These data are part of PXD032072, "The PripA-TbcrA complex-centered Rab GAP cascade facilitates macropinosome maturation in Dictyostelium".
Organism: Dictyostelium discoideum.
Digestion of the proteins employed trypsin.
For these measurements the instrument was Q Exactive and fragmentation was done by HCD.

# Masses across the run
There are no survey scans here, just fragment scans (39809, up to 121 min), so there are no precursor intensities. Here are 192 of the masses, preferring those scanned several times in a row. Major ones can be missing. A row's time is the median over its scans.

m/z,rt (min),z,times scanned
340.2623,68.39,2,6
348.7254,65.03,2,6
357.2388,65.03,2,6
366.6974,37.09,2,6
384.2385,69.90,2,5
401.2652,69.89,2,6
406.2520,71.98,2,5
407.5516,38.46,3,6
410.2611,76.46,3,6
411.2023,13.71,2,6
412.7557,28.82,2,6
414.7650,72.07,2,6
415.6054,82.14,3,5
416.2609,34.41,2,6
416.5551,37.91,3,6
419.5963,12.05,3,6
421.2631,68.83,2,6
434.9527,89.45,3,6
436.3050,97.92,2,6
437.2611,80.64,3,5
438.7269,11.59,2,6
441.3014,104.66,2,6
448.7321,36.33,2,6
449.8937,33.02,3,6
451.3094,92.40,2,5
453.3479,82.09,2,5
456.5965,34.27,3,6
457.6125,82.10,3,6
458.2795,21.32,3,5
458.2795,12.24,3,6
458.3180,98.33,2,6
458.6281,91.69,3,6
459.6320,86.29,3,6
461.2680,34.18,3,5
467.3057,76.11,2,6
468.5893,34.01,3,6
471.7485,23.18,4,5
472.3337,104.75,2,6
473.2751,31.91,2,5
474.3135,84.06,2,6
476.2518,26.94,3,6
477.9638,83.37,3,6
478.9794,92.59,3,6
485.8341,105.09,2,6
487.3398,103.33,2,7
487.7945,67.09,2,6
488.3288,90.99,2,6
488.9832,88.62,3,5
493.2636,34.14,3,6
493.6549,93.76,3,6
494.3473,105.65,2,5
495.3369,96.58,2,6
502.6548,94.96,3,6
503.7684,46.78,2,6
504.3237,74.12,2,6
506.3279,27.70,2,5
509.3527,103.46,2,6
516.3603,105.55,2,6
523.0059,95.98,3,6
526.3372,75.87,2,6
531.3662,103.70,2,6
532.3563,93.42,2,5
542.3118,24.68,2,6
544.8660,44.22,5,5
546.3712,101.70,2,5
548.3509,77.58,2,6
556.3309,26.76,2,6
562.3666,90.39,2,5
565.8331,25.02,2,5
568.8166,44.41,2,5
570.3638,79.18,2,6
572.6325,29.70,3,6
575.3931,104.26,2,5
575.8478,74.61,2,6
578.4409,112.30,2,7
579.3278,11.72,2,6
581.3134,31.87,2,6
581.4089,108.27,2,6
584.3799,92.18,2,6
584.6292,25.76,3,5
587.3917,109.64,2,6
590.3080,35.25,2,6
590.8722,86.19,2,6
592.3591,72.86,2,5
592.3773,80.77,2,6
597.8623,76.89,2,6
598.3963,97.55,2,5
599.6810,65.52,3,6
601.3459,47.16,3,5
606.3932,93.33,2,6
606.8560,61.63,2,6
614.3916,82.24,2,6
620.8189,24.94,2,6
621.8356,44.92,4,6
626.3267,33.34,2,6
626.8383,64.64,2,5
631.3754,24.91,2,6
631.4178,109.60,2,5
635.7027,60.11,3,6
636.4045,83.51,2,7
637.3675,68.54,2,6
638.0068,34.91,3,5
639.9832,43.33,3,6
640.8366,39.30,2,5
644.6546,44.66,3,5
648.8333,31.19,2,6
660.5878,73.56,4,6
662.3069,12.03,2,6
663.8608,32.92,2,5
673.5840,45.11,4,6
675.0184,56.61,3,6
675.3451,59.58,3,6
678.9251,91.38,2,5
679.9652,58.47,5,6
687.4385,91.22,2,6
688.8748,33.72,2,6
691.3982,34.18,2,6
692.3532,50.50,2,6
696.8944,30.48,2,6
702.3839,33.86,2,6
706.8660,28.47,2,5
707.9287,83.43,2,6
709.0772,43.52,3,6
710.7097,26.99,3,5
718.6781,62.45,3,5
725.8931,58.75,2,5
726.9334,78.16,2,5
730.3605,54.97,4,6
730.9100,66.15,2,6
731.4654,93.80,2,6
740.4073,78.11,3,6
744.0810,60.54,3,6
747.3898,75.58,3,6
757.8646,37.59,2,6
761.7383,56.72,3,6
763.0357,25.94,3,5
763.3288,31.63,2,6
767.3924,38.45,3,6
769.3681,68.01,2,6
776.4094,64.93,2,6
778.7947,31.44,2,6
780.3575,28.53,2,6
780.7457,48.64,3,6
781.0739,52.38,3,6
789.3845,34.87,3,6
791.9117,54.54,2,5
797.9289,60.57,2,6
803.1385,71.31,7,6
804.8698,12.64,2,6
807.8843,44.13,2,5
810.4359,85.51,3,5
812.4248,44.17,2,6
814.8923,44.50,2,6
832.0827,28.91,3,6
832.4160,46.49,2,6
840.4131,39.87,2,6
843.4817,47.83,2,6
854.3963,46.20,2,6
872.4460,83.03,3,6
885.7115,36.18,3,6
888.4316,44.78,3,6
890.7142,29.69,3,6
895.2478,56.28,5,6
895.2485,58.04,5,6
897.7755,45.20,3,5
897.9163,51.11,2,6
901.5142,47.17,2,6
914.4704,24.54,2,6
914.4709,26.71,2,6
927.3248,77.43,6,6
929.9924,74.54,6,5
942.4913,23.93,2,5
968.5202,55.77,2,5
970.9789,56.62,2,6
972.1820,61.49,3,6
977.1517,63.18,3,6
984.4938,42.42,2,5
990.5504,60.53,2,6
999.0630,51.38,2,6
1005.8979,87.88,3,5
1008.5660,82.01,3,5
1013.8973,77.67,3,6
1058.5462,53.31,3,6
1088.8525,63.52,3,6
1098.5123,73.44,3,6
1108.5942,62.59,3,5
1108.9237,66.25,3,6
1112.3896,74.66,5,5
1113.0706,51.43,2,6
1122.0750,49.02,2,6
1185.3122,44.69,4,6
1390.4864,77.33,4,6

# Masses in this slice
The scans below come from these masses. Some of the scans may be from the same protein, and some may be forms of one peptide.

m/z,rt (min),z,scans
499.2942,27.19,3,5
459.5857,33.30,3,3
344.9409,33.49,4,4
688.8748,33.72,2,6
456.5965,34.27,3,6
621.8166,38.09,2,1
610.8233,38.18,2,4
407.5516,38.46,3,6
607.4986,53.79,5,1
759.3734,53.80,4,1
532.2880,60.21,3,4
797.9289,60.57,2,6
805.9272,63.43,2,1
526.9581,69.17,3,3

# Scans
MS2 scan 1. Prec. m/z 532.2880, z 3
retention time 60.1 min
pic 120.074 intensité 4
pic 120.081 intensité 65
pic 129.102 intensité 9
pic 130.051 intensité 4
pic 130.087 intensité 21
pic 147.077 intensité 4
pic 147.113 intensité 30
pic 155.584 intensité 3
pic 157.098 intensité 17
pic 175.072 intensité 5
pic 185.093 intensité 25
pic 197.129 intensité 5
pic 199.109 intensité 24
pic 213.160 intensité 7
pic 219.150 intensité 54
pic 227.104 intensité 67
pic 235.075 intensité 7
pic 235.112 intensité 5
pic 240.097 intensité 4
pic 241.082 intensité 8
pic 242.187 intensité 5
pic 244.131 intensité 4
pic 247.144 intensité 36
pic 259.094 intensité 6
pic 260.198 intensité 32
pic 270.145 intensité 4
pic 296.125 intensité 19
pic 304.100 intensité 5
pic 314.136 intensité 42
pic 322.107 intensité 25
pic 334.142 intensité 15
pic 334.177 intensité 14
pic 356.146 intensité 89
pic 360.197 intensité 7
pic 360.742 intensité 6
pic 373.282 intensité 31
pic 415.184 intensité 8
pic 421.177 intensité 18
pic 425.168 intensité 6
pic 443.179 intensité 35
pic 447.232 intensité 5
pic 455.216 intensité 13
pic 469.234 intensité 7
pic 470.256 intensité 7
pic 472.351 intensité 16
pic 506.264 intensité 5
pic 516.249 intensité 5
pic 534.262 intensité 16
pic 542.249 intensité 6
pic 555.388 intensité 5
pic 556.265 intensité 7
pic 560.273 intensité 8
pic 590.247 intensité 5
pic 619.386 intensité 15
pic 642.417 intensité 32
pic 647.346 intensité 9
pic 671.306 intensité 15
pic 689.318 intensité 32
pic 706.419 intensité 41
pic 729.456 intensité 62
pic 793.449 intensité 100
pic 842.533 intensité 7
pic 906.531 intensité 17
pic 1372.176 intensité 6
Peak labels: 120.081 (F immonium); 129.102 (y1-H2O+); 130.087 (y1-NH3+); 147.077 (internal SS-CO); 147.113 (y1+); 157.098 (internal SP-CO); 175.072 (internal SS); 185.093 (internal SP); 199.109 (internal PE-CO); 213.160 (internal VL); 219.150 (a2+); 227.104 (internal PE); 235.075 (internal SM[Oxidation]); 241.082 (internal EE-H2O); 242.187 (y2-H2O+); 247.144 (b2+); 259.094 (internal EE); 260.198 (y2+); 296.125 (internal SPE-H2O); 314.136 (internal SPE); 322.107 (internal SSM[Oxidation]); 334.142 (internal SM[Oxidation]V); 334.177 (b3+); 356.146 (internal PEE); 360.197 (internal M[Oxidation]VL); 373.282 (y3+); 421.177 (internal SSM[Oxidation]V); 443.179 (internal SPEE); 447.232 (internal SM[Oxidation]VL); 469.234 (internal PEEI); 472.351 (y4+); 555.388 (y5-CH4SO+); 556.265 (internal PEEIS); 560.273 (b5+); 619.386 (y5+); 642.417 (y6-CH4SO+); 671.306 (b6-H2O+); 689.318 (b6+); 706.419 (y6+); 729.456 (y7-CH4SO+); 793.449 (y7+); 842.533 (y8-CH4SO+); 906.531 (y8+)
Top candidate: VFSPEEISSM[Oxidation]VLLK
Assignment confidence: secure
Source protein: Heat shock cognate 70 kDa protein 1 (hspB, P36415)

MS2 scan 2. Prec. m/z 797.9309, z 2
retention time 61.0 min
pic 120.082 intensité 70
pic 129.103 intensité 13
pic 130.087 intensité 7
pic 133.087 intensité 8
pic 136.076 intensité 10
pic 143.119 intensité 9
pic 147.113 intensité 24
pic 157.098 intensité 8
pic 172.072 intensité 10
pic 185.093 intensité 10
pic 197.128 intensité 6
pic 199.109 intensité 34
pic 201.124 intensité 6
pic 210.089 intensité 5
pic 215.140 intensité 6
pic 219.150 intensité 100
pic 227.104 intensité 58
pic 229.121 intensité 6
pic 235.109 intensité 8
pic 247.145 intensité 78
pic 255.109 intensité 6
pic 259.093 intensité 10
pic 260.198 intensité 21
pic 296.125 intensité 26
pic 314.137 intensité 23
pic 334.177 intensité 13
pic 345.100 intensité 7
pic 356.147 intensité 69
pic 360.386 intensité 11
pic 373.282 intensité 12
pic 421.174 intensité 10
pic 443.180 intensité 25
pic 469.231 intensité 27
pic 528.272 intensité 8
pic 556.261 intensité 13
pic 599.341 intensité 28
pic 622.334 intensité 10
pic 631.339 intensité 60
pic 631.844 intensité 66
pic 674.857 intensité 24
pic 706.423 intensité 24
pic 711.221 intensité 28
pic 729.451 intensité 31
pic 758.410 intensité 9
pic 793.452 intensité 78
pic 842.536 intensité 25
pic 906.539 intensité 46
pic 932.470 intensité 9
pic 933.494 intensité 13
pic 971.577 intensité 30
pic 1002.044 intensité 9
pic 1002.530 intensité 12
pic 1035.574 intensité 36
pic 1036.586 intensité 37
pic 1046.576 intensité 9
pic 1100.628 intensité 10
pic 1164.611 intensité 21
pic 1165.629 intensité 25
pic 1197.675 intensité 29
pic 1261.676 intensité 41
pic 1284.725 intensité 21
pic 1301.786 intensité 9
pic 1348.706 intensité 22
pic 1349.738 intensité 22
Same neutral mass as scan 1, in a different charge state. The peaks in common include scan 1's b2+, b3+, y1+, y2+, y3+, y6+, y7+ and y8+.
Peak labels: 120.082 (F immonium); 129.103 (y1-H2O+); 130.087 (y1-NH3+); 147.113 (y1+); 157.098 (internal SP-CO); 185.093 (internal SP); 199.109 (internal PE-CO); 201.124 (internal IS); 219.150 (a2+); 227.104 (internal PE); 235.109 (internal FS); 247.145 (b2+); 259.093 (internal EE); 260.198 (y2+); 296.125 (internal SPE-H2O); 314.137 (internal SPE); 334.177 (b3+); 356.147 (internal PEE); 373.282 (y3+); 421.174 (internal SSM[Oxidation]V); 443.180 (internal SPEE); 469.231 (internal PEEI); 556.261 (internal PEEIS); 599.341 (y11-CH4SO++); 622.334 (y11-H2O++); 631.339 (y11++); 631.844 (y11++ isotope); 674.857 (y12++); 706.423 (y6+); 729.451 (y7-CH4SO+); 793.452 (y7+); 842.536 (y8-CH4SO+); 906.539 (y8+); 971.577 (y9-CH4SO+); 1035.574 (y9+); 1036.586 (y9+ isotope); 1100.628 (y10-CH4SO+); 1164.611 (y10+); 1197.675 (y11-CH4SO+); 1261.676 (y11+); 1348.706 (y12+)
Top candidate: VFSPEEISSM[Oxidation]VLLK
Assignment confidence: secure
Source protein: Heat shock cognate 70 kDa protein 1 (hspB, P36415)

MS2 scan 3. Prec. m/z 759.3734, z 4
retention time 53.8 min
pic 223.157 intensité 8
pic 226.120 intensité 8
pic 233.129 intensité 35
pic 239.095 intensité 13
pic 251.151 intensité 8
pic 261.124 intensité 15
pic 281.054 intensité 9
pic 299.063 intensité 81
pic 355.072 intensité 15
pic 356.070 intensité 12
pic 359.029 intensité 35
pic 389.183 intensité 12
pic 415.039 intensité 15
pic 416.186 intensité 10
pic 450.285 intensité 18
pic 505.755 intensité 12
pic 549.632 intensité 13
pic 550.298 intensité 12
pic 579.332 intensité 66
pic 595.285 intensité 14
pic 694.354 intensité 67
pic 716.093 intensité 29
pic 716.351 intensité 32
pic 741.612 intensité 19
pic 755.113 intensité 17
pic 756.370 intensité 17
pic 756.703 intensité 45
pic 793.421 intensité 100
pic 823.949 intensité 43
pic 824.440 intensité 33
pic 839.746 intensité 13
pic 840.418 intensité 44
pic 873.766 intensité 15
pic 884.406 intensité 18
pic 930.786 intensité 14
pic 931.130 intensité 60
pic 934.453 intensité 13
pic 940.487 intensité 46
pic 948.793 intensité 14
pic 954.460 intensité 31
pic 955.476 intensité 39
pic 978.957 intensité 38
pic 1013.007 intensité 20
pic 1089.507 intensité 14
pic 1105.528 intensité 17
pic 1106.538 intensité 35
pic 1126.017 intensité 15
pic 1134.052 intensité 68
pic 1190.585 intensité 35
Peak labels: 223.157 (internal HL-CO); 226.120 (b3-H2O+); 251.151 (internal HL); 450.285 (y3+); 549.632 (y13+++); 579.332 (y4+); 694.354 (y5+); 716.093 (y25++++); 756.370 (y19+++); 756.703 (y19+++ isotope); 793.421 (y6+); 823.949 (y13++); 839.746 (y21+++); 930.786 (y24+++); 940.487 (y7+); 954.460 (y25+++); 978.957 (b19++); 1105.528 (y18++); 1134.052 (y19++); 1190.585 (y20++)
Top candidate: ATAGDTHLGGEDFDNRLVSHFVDEFKR picked at isotope +1
Assignment confidence: secure
Source protein: Heat shock cognate 70 kDa protein 1 (hspB, P36415)

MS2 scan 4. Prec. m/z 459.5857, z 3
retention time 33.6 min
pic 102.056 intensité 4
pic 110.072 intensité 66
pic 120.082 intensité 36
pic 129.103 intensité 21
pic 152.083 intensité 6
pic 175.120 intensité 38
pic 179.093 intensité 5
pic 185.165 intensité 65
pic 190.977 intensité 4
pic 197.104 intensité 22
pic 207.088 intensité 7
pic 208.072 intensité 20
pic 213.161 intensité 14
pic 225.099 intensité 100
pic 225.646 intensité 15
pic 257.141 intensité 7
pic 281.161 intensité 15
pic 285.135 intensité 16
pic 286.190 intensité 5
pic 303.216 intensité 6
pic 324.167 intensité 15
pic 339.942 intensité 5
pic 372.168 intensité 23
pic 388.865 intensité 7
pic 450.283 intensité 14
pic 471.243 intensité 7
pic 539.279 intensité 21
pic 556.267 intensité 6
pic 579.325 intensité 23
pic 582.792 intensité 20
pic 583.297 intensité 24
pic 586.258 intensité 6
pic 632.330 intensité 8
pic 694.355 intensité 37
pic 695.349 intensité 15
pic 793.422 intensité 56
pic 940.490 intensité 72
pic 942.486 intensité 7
Peak labels: 102.056 (E immonium); 110.072 (H immonium); 120.082 (F immonium); 175.120 (y1+); 185.165 (a2+); 197.104 (internal SH-CO); 207.088 (internal SH-H2O); 213.161 (b2+); 225.099 (internal SH); 225.646 (y3++); 257.141 (internal HF-CO); 281.161 (y4-H2O++); 285.135 (internal HF); 286.190 (y2-NH3+); 303.216 (y2+); 324.167 (internal VSH); 372.168 (internal SHF); 388.865 (y9+++); 450.283 (y3+); 539.279 (y8++); 579.325 (y4+); 582.792 (y9++); 583.297 (y9++ isotope); 632.330 (y10++); 694.355 (y5+); 793.422 (y6+); 940.490 (y7+)
Top candidate: LVSHFVDEFKR
Assignment confidence: secure
Source protein: Heat shock cognate 70 kDa protein 1 (hspB, P36415)

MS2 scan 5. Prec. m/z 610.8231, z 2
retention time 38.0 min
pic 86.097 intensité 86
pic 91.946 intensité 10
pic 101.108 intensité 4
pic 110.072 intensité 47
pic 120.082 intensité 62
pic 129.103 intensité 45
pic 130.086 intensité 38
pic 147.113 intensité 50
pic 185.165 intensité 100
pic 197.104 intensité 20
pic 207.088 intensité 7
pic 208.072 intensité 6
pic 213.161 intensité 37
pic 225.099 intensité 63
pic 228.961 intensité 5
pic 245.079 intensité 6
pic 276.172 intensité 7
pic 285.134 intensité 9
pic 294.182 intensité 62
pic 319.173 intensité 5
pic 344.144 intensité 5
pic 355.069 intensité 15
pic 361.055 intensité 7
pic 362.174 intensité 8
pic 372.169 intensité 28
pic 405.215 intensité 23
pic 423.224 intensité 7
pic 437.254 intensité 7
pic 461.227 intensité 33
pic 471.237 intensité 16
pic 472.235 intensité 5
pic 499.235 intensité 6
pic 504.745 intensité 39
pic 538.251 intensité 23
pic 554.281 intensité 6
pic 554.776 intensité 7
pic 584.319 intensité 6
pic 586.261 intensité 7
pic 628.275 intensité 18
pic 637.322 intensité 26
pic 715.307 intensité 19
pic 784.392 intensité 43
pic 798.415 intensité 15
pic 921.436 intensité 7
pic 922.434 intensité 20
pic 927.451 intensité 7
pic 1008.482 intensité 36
Relative to scan 4, the neutral mass is about 156.10 Da lighter. The peaks in common include scan 4's b2+. Shifted by that mass: scan 4's y2+ to 147.113 (y1+ here), y3+ to 294.182 (y2+ here), y4+ to 423.224 (y3+ here), y5+ to 538.251 (y4+ here), y6+ to 637.322 (y5+ here).
Peak labels: 86.097 (L/I immonium); 101.108 (K immonium); 110.072 (H immonium); 120.082 (F immonium); 129.103 (y1-H2O+); 130.086 (y1-NH3+); 147.113 (y1+); 185.165 (a2+); 197.104 (internal SH-CO); 207.088 (internal SH-H2O); 213.161 (b2+); 225.099 (internal SH); 245.079 (internal DE); 276.172 (y2-H2O+); 285.134 (internal HF); 294.182 (y2+); 344.144 (internal VDE); 362.174 (internal FVD); 372.169 (internal SHF); 405.215 (y3-H2O+); 423.224 (y3+); 437.254 (b4+); 461.227 (y7++); 471.237 (internal VSHF); 499.235 (internal HFVD); 504.745 (y8++); 538.251 (y4+); 554.281 (y9++); 584.319 (b5+); 637.322 (y5+); 784.392 (y6+); 798.415 (b7+); 921.436 (y7+); 927.451 (b8+); 1008.482 (y8+)
Top candidate: LVSHFVDEFK
Assignment confidence: secure
Source protein: Heat shock cognate 70 kDa protein 1 (hspB, P36415)

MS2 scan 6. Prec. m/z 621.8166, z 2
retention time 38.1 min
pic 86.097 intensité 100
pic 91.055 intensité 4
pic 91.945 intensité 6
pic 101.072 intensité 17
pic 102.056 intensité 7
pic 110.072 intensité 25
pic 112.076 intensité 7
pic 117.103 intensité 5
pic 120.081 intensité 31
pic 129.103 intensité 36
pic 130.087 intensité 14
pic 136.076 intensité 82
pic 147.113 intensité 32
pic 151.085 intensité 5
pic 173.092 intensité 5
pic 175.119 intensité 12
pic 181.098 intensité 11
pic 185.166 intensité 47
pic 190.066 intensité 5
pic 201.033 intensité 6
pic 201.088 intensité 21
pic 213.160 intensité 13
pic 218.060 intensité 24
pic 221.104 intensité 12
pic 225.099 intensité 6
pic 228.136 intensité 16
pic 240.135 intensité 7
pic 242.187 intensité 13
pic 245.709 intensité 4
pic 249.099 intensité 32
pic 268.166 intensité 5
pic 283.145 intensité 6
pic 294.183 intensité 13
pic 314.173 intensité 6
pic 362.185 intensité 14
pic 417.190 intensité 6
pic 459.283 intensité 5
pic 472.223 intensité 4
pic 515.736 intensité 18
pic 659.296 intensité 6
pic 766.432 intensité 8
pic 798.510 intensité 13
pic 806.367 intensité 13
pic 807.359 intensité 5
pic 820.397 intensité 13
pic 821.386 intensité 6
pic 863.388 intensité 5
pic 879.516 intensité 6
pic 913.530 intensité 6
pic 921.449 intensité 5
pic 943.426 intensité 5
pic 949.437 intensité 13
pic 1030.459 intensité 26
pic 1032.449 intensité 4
Against scan 5, the neutral mass is about 21.99 Da heavier. Shared peaks include scan 5's b2+, y1+ and y2+. Moved by the same mass: scan 5's b7+ to 820.397, b8+ to 949.437, y5+ to 659.296, y6+ to 806.367, y7+ to 943.426.
Peak labels: 86.097 (L/I immonium); 102.056 (E immonium); 110.072 (H immonium); 120.081 (F immonium); 129.103 (y1-H2O+); 130.087 (y1-NH3+); 147.113 (y1+); 185.166 (a2+); 213.160 (b2+); 225.099 (internal SH); 294.183 (y2+); 472.223 (y7++); 515.736 (y8++); 659.296 (y5+); 806.367 (y6+); 820.397 (b7+); 921.449 (a8+); 943.426 (y7+); 949.437 (b8+); 1030.459 (y8+)
Top candidate: LVSHFVDEFK with a sodium ion in place of a proton (+21.982 Da); the site is not settled
Assignment confidence: probable
Source protein: Heat shock cognate 70 kDa protein 1 (hspB, P36415)

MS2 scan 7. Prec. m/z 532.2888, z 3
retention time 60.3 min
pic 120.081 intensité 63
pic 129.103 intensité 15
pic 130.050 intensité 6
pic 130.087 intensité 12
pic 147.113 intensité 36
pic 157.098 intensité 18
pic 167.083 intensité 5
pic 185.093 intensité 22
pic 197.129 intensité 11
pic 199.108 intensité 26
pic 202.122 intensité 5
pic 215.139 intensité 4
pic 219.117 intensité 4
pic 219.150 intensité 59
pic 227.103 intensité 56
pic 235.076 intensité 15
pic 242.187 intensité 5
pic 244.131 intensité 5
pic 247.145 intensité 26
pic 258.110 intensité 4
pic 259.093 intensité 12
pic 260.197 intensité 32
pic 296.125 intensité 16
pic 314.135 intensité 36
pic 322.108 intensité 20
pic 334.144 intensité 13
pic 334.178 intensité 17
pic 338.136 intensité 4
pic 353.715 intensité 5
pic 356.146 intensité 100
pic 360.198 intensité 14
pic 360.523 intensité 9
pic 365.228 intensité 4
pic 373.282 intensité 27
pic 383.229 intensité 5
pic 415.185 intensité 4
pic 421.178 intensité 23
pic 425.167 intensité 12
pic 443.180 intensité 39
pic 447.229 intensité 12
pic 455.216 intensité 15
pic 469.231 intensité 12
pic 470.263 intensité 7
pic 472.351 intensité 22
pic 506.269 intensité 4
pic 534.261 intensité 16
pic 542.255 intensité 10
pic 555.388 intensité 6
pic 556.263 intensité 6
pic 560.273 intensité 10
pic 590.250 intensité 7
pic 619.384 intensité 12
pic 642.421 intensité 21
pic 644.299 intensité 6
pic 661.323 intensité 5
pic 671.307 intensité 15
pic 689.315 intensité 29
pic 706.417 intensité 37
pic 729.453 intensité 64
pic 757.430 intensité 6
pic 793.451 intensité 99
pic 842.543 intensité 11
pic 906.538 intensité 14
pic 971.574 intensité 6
Same precursor as scan 1 and at about the same time. The peaks in common include scan 1's y1+, y2+, y3+, y4+, y5+, y6+, y7+ and y8+.
Peak labels: 120.081 (F immonium); 129.103 (y1-H2O+); 130.087 (y1-NH3+); 147.113 (y1+); 157.098 (internal SP-CO); 167.083 (internal SP-H2O); 185.093 (internal SP); 199.108 (internal PE-CO); 219.150 (a2+); 227.103 (internal PE); 235.076 (internal SM[Oxidation]); 242.187 (y2-H2O+); 247.145 (b2+); 259.093 (internal EE); 260.197 (y2+); 296.125 (internal SPE-H2O); 314.135 (internal SPE); 322.108 (internal SSM[Oxidation]); 334.144 (internal SM[Oxidation]V); 334.178 (b3+); 338.136 (internal PEE-H2O); 353.715 (y6++); 356.146 (internal PEE); 360.198 (internal M[Oxidation]VL); 373.282 (y3+); 421.178 (internal SSM[Oxidation]V); 443.180 (internal SPEE); 447.229 (internal SM[Oxidation]VL); 469.231 (internal PEEI); 472.351 (y4+); 555.388 (y5-CH4SO+); 556.263 (internal PEEIS); 560.273 (b5+); 619.384 (y5+); 642.421 (y6-CH4SO+); 661.323 (a6+); 671.307 (b6-H2O+); 689.315 (b6+); 706.417 (y6+); 729.453 (y7-CH4SO+); 793.451 (y7+); 842.543 (y8-CH4SO+); 906.538 (y8+); 971.574 (y9-CH4SO+)
Top candidate: VFSPEEISSM[Oxidation]VLLK
Assignment confidence: secure
Source protein: Heat shock cognate 70 kDa protein 1 (hspB, P36415)

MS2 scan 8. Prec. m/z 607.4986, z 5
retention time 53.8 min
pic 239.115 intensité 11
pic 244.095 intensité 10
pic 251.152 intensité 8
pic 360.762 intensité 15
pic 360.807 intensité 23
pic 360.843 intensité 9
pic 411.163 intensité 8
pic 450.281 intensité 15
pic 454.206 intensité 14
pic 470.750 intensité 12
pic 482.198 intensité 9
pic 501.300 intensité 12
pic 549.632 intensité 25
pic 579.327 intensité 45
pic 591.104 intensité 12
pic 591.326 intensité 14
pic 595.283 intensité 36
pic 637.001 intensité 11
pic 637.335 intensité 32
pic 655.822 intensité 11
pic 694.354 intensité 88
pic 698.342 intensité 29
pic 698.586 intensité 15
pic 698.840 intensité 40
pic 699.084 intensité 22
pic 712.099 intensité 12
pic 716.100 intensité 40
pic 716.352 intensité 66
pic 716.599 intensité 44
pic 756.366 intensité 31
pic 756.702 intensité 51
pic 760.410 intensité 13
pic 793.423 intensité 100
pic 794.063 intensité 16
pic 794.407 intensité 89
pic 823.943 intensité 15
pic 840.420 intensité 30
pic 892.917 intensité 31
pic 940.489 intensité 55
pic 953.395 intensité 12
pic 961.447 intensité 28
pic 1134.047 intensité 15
Against scan 4, the neutral mass is about 1656.72 Da heavier. Shared peaks include that scan's y3+, y4+, y5+, y6+ and y7+.
Peak labels: 244.095 (internal AGD); 411.163 (internal GDTH); 450.281 (y3+); 470.750 (y7++); 549.632 (y13+++); 579.327 (y4+); 637.001 (y15+++); 694.354 (y5+); 756.366 (y19+++); 756.702 (y19+++ isotope); 793.423 (y6+); 794.063 (y20+++); 823.943 (y13++); 940.489 (y7+); 1134.047 (y19++)
Top candidate: ATAGDTHLGGEDFDNRLVSHFVDEFKR
Assignment confidence: probable
Source protein: Heat shock cognate 70 kDa protein 1 (hspB, P36415)

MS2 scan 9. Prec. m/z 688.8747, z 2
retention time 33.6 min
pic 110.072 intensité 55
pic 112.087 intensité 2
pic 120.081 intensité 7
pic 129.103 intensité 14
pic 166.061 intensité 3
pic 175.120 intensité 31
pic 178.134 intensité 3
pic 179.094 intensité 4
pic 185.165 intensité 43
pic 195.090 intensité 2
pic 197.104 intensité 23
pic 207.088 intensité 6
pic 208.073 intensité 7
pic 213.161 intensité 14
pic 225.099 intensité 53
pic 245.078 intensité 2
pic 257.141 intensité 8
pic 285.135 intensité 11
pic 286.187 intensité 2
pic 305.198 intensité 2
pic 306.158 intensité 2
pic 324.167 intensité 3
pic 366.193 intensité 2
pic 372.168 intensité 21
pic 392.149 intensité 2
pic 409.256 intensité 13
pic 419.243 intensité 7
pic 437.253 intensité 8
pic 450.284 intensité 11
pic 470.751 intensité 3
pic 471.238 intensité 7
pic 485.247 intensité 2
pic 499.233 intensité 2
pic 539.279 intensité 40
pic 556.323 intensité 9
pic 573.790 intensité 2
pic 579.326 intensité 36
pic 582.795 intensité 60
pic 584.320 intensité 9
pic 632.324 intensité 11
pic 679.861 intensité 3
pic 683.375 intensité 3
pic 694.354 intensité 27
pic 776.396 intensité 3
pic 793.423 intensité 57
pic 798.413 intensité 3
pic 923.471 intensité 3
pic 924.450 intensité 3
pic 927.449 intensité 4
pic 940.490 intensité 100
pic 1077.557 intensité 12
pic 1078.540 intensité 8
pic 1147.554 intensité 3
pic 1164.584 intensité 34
Same neutral mass as scan 4, in a different charge state and at about the same time. Shared peaks include that scan's y3+, y4+, y5+, y6+, y7+, y8++, y9++ and y10++.
Peak labels: 110.072 (H immonium); 112.087 (R-NH3 immonium); 120.081 (F immonium); 175.120 (y1+); 185.165 (a2+); 197.104 (internal SH-CO); 207.088 (internal SH-H2O); 213.161 (b2+); 225.099 (internal SH); 245.078 (internal DE); 257.141 (internal HF-CO); 285.135 (internal HF); 286.187 (y2-NH3+); 306.158 (internal VSH-H2O); 324.167 (internal VSH); 372.168 (internal SHF); 392.149 (internal DEF); 409.256 (a4+); 419.243 (b4-H2O+); 437.253 (b4+); 450.284 (y3+); 470.751 (y7++); 471.238 (internal VSHF); 499.233 (internal HFVD); 539.279 (y8++); 556.323 (a5+); 573.790 (y9-H2O++); 579.326 (y4+); 582.795 (y9++); 584.320 (b5+); 632.324 (y10++); 679.861 (p-H2O++); 694.354 (y5+); 776.396 (y6-NH3+); 793.423 (y6+); 798.413 (b7+); 923.471 (y7-NH3+); 940.490 (y7+); 1077.557 (y8+); 1147.554 (y9-NH3+); 1164.584 (y9+)
Top candidate: LVSHFVDEFKR
Assignment confidence: secure
Source protein: Heat shock cognate 70 kDa protein 1 (hspB, P36415)

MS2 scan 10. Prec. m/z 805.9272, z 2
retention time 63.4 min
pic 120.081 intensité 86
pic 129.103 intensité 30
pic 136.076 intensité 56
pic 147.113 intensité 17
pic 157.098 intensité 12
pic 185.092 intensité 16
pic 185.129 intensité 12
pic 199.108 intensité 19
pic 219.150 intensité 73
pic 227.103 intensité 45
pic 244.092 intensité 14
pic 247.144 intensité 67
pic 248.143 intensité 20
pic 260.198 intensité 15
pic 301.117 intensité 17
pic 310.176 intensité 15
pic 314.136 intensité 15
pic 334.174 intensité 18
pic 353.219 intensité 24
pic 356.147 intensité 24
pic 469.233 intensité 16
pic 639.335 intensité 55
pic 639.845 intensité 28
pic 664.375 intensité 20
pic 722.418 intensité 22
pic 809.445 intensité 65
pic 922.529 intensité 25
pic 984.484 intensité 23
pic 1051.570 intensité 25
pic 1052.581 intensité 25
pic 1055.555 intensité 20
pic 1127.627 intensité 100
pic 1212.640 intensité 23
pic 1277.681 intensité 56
Against scan 2, the neutral mass is about 15.99 Da heavier. Shared peaks include scan 2's b2+, b3+, y1+ and y2+. Shifted by that mass: that scan's y6+ to 722.418, y7+ to 809.445, y8+ to 922.529, y9+ to 1051.570, y11+ to 1277.681.
Peak labels: 120.081 (F immonium); 129.103 (y1-H2O+); 147.113 (y1+); 157.098 (internal SP-CO); 185.092 (internal SP); 199.108 (internal PE-CO); 219.150 (a2+); 227.103 (internal PE); 247.144 (b2+); 260.198 (y2+); 314.136 (internal SPE); 334.174 (b3+); 356.147 (internal PEE); 469.233 (internal PEEI); 639.335 (y11++); 722.418 (y6+); 809.445 (y7+); 922.529 (y8+); 1051.570 (y9+); 1052.581 (y9+ isotope); 1277.681 (y11+)
Top candidate: VFSPEEISSM[Dioxidation]VLLK
Assignment confidence: probable
Source protein: Heat shock cognate 70 kDa protein 1 (hspB, P36415)

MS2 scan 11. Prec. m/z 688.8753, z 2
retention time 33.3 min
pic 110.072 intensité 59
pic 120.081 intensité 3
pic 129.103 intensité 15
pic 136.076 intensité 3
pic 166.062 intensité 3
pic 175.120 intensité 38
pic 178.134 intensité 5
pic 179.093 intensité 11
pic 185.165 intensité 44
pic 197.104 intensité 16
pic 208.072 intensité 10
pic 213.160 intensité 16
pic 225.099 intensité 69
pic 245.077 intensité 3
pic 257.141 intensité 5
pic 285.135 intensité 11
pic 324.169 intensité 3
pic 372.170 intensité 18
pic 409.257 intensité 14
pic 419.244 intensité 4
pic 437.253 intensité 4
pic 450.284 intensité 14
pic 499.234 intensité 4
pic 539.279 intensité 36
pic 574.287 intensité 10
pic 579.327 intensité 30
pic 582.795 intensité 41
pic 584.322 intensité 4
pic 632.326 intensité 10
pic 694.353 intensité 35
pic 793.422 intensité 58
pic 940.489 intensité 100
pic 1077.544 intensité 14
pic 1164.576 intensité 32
Same neutral mass as scan 4, at another charge and at about the same time. Shared peaks include that scan's y3+, y4+, y5+, y6+, y7+, y8++, y9++ and y10++.
Peak labels: 110.072 (H immonium); 120.081 (F immonium); 175.120 (y1+); 185.165 (a2+); 197.104 (internal SH-CO); 213.160 (b2+); 225.099 (internal SH); 245.077 (internal DE); 257.141 (internal HF-CO); 285.135 (internal HF); 324.169 (internal VSH); 372.170 (internal SHF); 409.257 (a4+); 419.244 (b4-H2O+); 437.253 (b4+); 450.284 (y3+); 499.234 (internal HFVD); 539.279 (y8++); 574.287 (y9-NH3++); 579.327 (y4+); 582.795 (y9++); 584.322 (b5+); 632.326 (y10++); 694.353 (y5+); 793.422 (y6+); 940.489 (y7+); 1077.544 (y8+); 1164.576 (y9+)
Top candidate: LVSHFVDEFKR
Assignment confidence: secure
Source protein: Heat shock cognate 70 kDa protein 1 (hspB, P36415)

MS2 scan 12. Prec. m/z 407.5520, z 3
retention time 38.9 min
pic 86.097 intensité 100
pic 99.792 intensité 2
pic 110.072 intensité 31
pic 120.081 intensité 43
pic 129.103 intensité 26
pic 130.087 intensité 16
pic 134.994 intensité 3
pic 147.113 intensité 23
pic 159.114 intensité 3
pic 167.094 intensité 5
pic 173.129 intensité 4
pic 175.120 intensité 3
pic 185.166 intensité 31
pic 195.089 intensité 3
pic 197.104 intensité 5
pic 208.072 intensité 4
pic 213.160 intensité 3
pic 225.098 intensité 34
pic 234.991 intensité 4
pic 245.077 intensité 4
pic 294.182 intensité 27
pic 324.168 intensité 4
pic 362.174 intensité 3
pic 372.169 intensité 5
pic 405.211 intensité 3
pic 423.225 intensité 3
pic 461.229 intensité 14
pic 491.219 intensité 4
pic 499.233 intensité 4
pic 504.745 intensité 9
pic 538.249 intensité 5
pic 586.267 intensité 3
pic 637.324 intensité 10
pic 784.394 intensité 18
The same neutral mass as scan 5, in a different charge state. Recurring here: scan 5's y1+, y2+, y3+, y4+, y5+, y6+, y7++ and y8++.
Peak labels: 86.097 (L/I immonium); 110.072 (H immonium); 120.081 (F immonium); 129.103 (y1-H2O+); 130.087 (y1-NH3+); 147.113 (y1+); 185.166 (a2+); 197.104 (internal SH-CO); 213.160 (b2+); 225.098 (internal SH); 245.077 (internal DE); 294.182 (y2+); 324.168 (internal VSH); 362.174 (internal FVD); 372.169 (internal SHF); 405.211 (y3-H2O+); 423.225 (y3+); 461.229 (y7++); 491.219 (internal FVDE); 499.233 (internal HFVD); 504.745 (y8++); 538.249 (y4+); 637.324 (y5+); 784.394 (y6+)
Top candidate: LVSHFVDEFK
Assignment confidence: secure
Source protein: Heat shock cognate 70 kDa protein 1 (hspB, P36415)

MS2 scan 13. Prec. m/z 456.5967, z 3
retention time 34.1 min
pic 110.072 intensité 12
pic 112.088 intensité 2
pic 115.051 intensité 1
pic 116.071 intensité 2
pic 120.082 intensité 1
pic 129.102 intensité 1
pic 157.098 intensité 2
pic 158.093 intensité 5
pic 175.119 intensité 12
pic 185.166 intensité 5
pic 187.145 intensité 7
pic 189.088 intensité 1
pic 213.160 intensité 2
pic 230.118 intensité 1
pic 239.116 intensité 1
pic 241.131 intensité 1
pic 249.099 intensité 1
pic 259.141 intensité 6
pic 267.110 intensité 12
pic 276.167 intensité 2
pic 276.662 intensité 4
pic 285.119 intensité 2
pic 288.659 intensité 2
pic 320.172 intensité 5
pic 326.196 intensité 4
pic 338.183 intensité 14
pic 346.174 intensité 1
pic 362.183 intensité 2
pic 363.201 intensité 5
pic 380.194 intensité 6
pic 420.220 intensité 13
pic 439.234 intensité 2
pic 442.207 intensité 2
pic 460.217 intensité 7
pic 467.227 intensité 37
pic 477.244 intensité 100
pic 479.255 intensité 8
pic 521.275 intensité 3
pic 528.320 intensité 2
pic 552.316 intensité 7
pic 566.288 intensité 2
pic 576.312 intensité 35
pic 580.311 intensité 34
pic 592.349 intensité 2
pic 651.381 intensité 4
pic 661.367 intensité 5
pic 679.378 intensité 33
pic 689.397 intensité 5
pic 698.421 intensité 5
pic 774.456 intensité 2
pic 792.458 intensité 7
Peak labels: 110.072 (H immonium); 112.088 (R-NH3 immonium); 115.051 (internal GG); 129.102 (internal VG-CO); 157.098 (internal VG); 158.093 (y1-NH3+); 175.119 (y1+); 185.166 (internal IV-CO); 189.088 (internal ST); 213.160 (internal IV); 230.118 (y5-H2O++); 239.116 (internal HE-CO); 249.099 (internal HE-H2O); 259.141 (y2-NH3+); 267.110 (internal HE); 276.167 (y2+); 288.659 (y6++); 320.172 (b3-H2O+); 338.183 (b3+); 346.174 (y3-NH3+); 362.183 (internal IHE-H2O); 363.201 (y3+); 380.194 (internal IHE); 420.220 (y4+); 439.234 (a4+); 460.217 (y5-NH3+); 467.227 (b4+); 477.244 (y5+); 552.316 (a5+); 576.312 (y6+); 580.311 (b5+); 651.381 (a6+); 661.367 (b6-H2O+); 679.378 (b6+); 689.397 (y7+); 774.456 (b7-H2O+); 792.458 (b7+)
Top candidate: SIHEIVLVGGSTR
Assignment confidence: secure
Source protein: Heat shock cognate 70 kDa protein 1 (hspB, P36415)

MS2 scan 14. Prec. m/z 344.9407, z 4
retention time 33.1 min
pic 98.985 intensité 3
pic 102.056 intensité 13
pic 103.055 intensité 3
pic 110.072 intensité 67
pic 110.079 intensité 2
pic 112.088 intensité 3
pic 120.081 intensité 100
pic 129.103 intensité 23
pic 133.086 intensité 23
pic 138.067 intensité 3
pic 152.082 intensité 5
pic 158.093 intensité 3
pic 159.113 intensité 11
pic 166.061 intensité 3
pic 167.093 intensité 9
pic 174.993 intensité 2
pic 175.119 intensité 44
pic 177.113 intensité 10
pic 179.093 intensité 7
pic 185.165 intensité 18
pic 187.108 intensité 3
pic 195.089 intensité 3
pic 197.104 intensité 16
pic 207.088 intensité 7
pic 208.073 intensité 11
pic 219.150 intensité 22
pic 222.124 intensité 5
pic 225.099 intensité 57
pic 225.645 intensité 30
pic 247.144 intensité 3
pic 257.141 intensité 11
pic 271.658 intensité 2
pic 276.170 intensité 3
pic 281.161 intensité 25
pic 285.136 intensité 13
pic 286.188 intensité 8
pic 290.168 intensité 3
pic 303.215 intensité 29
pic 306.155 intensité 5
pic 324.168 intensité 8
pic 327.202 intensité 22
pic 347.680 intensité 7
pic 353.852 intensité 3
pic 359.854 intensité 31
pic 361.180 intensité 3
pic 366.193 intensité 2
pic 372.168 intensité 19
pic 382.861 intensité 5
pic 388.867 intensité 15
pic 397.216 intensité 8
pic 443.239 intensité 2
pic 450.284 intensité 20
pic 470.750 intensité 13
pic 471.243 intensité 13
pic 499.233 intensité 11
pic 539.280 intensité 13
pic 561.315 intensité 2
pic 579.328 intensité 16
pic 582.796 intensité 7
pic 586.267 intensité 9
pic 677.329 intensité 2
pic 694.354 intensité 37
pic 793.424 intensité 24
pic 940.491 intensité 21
Same neutral mass as scan 9, in a different charge state. The peaks in common include that scan's y3+, y4+, y5+, y6+, y7+, y7++, y8++ and y9++.
Peak labels: 102.056 (E immonium); 110.072 (H immonium); 112.088 (R-NH3 immonium); 120.081 (F immonium); 158.093 (y1-NH3+); 159.113 (internal VS-CO); 175.119 (y1+); 185.165 (a2+); 187.108 (internal VS); 197.104 (internal SH-CO); 207.088 (internal SH-H2O); 219.150 (internal FV-CO); 225.099 (internal SH); 225.645 (y3++); 247.144 (internal FV); 257.141 (internal HF-CO); 276.170 (internal FK); 281.161 (y4-H2O++); 285.136 (internal HF); 286.188 (y2-NH3+); 290.168 (y4++); 303.215 (y2+); 306.155 (internal VSH-H2O); 324.168 (internal VSH); 347.680 (y5++); 359.854 (y8+++); 372.168 (internal SHF); 388.867 (y9+++); 397.216 (y6++); 450.284 (y3+); 470.750 (y7++); 499.233 (internal HFVD); 539.280 (y8++); 561.315 (y4-H2O+); 579.328 (y4+); 582.796 (y9++); 677.329 (y5-NH3+); 694.354 (y5+); 793.424 (y6+); 940.491 (y7+)
Top candidate: LVSHFVDEFKR
Assignment confidence: secure
Source protein: Heat shock cognate 70 kDa protein 1 (hspB, P36415)

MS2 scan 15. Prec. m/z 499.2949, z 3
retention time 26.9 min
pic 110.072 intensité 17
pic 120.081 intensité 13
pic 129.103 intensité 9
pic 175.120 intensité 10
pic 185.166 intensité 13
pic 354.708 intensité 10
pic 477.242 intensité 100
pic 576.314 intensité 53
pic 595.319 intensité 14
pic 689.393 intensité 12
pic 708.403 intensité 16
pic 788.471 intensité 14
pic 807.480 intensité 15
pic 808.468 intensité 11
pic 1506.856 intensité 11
Compared with scan 13, this peptide measures about 128.09 Da heavier. Recurring here: scan 13's y1+, y5+, y6+ and y7+. Shifted by that mass: that scan's b4+ to 595.319 (b5+ here), b5+ to 708.403 (b6+ here), b6+ to 807.480 (b7+ here).
Peak labels: 110.072 (H immonium); 175.120 (y1+); 354.708 (b6++); 477.242 (y5+); 576.314 (y6+); 595.319 (b5+); 689.393 (y7+); 708.403 (b6+); 788.471 (y8+); 807.480 (b7+)
Top candidate: KSIHEIVLVGGSTR
Assignment confidence: probable
Source protein: Heat shock cognate 70 kDa protein 1 (hspB, P36415)

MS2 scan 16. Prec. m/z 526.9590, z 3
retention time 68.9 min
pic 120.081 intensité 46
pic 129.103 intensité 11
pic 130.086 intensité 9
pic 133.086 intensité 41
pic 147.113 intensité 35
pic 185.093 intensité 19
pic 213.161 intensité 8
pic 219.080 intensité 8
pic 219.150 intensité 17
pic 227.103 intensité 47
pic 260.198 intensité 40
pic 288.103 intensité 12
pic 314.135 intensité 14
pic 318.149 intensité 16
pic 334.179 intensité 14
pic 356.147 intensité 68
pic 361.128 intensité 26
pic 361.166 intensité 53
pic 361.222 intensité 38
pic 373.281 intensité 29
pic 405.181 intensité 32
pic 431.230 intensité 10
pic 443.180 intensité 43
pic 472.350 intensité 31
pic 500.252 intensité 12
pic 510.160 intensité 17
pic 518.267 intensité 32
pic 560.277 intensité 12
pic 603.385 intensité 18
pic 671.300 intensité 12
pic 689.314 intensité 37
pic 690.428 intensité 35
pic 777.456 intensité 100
Against scan 1, the neutral mass is about 15.99 Da lighter. The peaks in common include scan 1's b3+, b5+, b6+, y1+, y2+, y3+ and y4+. Shifted by that mass: scan 1's y6+ to 690.428, y7+ to 777.456.
Peak labels: 120.081 (F immonium); 129.103 (y1-H2O+); 130.086 (y1-NH3+); 147.113 (y1+); 185.093 (internal SP); 213.161 (internal VL); 219.080 (internal SM); 219.150 (a2+); 227.103 (internal PE); 260.198 (y2+); 314.135 (internal SPE); 318.149 (internal SMV); 334.179 (b3+); 356.147 (internal PEE); 373.281 (y3+); 405.181 (internal SSMV); 431.230 (b4+); 443.180 (internal SPEE); 472.350 (y4+); 560.277 (b5+); 671.300 (b6-H2O+); 689.314 (b6+); 690.428 (y6+); 777.456 (y7+)
Top candidate: VFSPEEISSMVLLK
Assignment confidence: secure
Source protein: Heat shock cognate 70 kDa protein 1 (hspB, P36415)

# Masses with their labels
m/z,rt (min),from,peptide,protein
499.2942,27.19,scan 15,KSIHEIVLVGGSTR,hspB
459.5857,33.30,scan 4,LVSHFVDEFKR,hspB
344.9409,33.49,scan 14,LVSHFVDEFKR,hspB
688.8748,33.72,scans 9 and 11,LVSHFVDEFKR,hspB
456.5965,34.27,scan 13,SIHEIVLVGGSTR,hspB
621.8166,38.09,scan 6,LVSHFVDEFK with a sodium ion in place of a proton (+21.982 Da); the site is not settled,hspB
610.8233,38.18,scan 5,LVSHFVDEFK,hspB
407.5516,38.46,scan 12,LVSHFVDEFK,hspB
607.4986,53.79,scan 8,ATAGDTHLGGEDFDNRLVSHFVDEFKR,hspB
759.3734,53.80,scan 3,ATAGDTHLGGEDFDNRLVSHFVDEFKR picked at isotope +1,hspB
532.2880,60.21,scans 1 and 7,VFSPEEISSM[Oxidation]VLLK,hspB
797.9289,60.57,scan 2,VFSPEEISSM[Oxidation]VLLK,hspB
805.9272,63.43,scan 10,VFSPEEISSM[Dioxidation]VLLK,hspB
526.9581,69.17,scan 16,VFSPEEISSMVLLK,hspB

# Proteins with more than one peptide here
- Scans 1, 2, 3, 4, 5, 6, 7, 8, 9, 10, 11, 12, 13, 14, 15 and 16: 6 peptides of Heat shock cognate 70 kDa protein 1 (hspB, P36415). These scans cover residues 111-124, 219-245 and 327-340 of its 640 residues.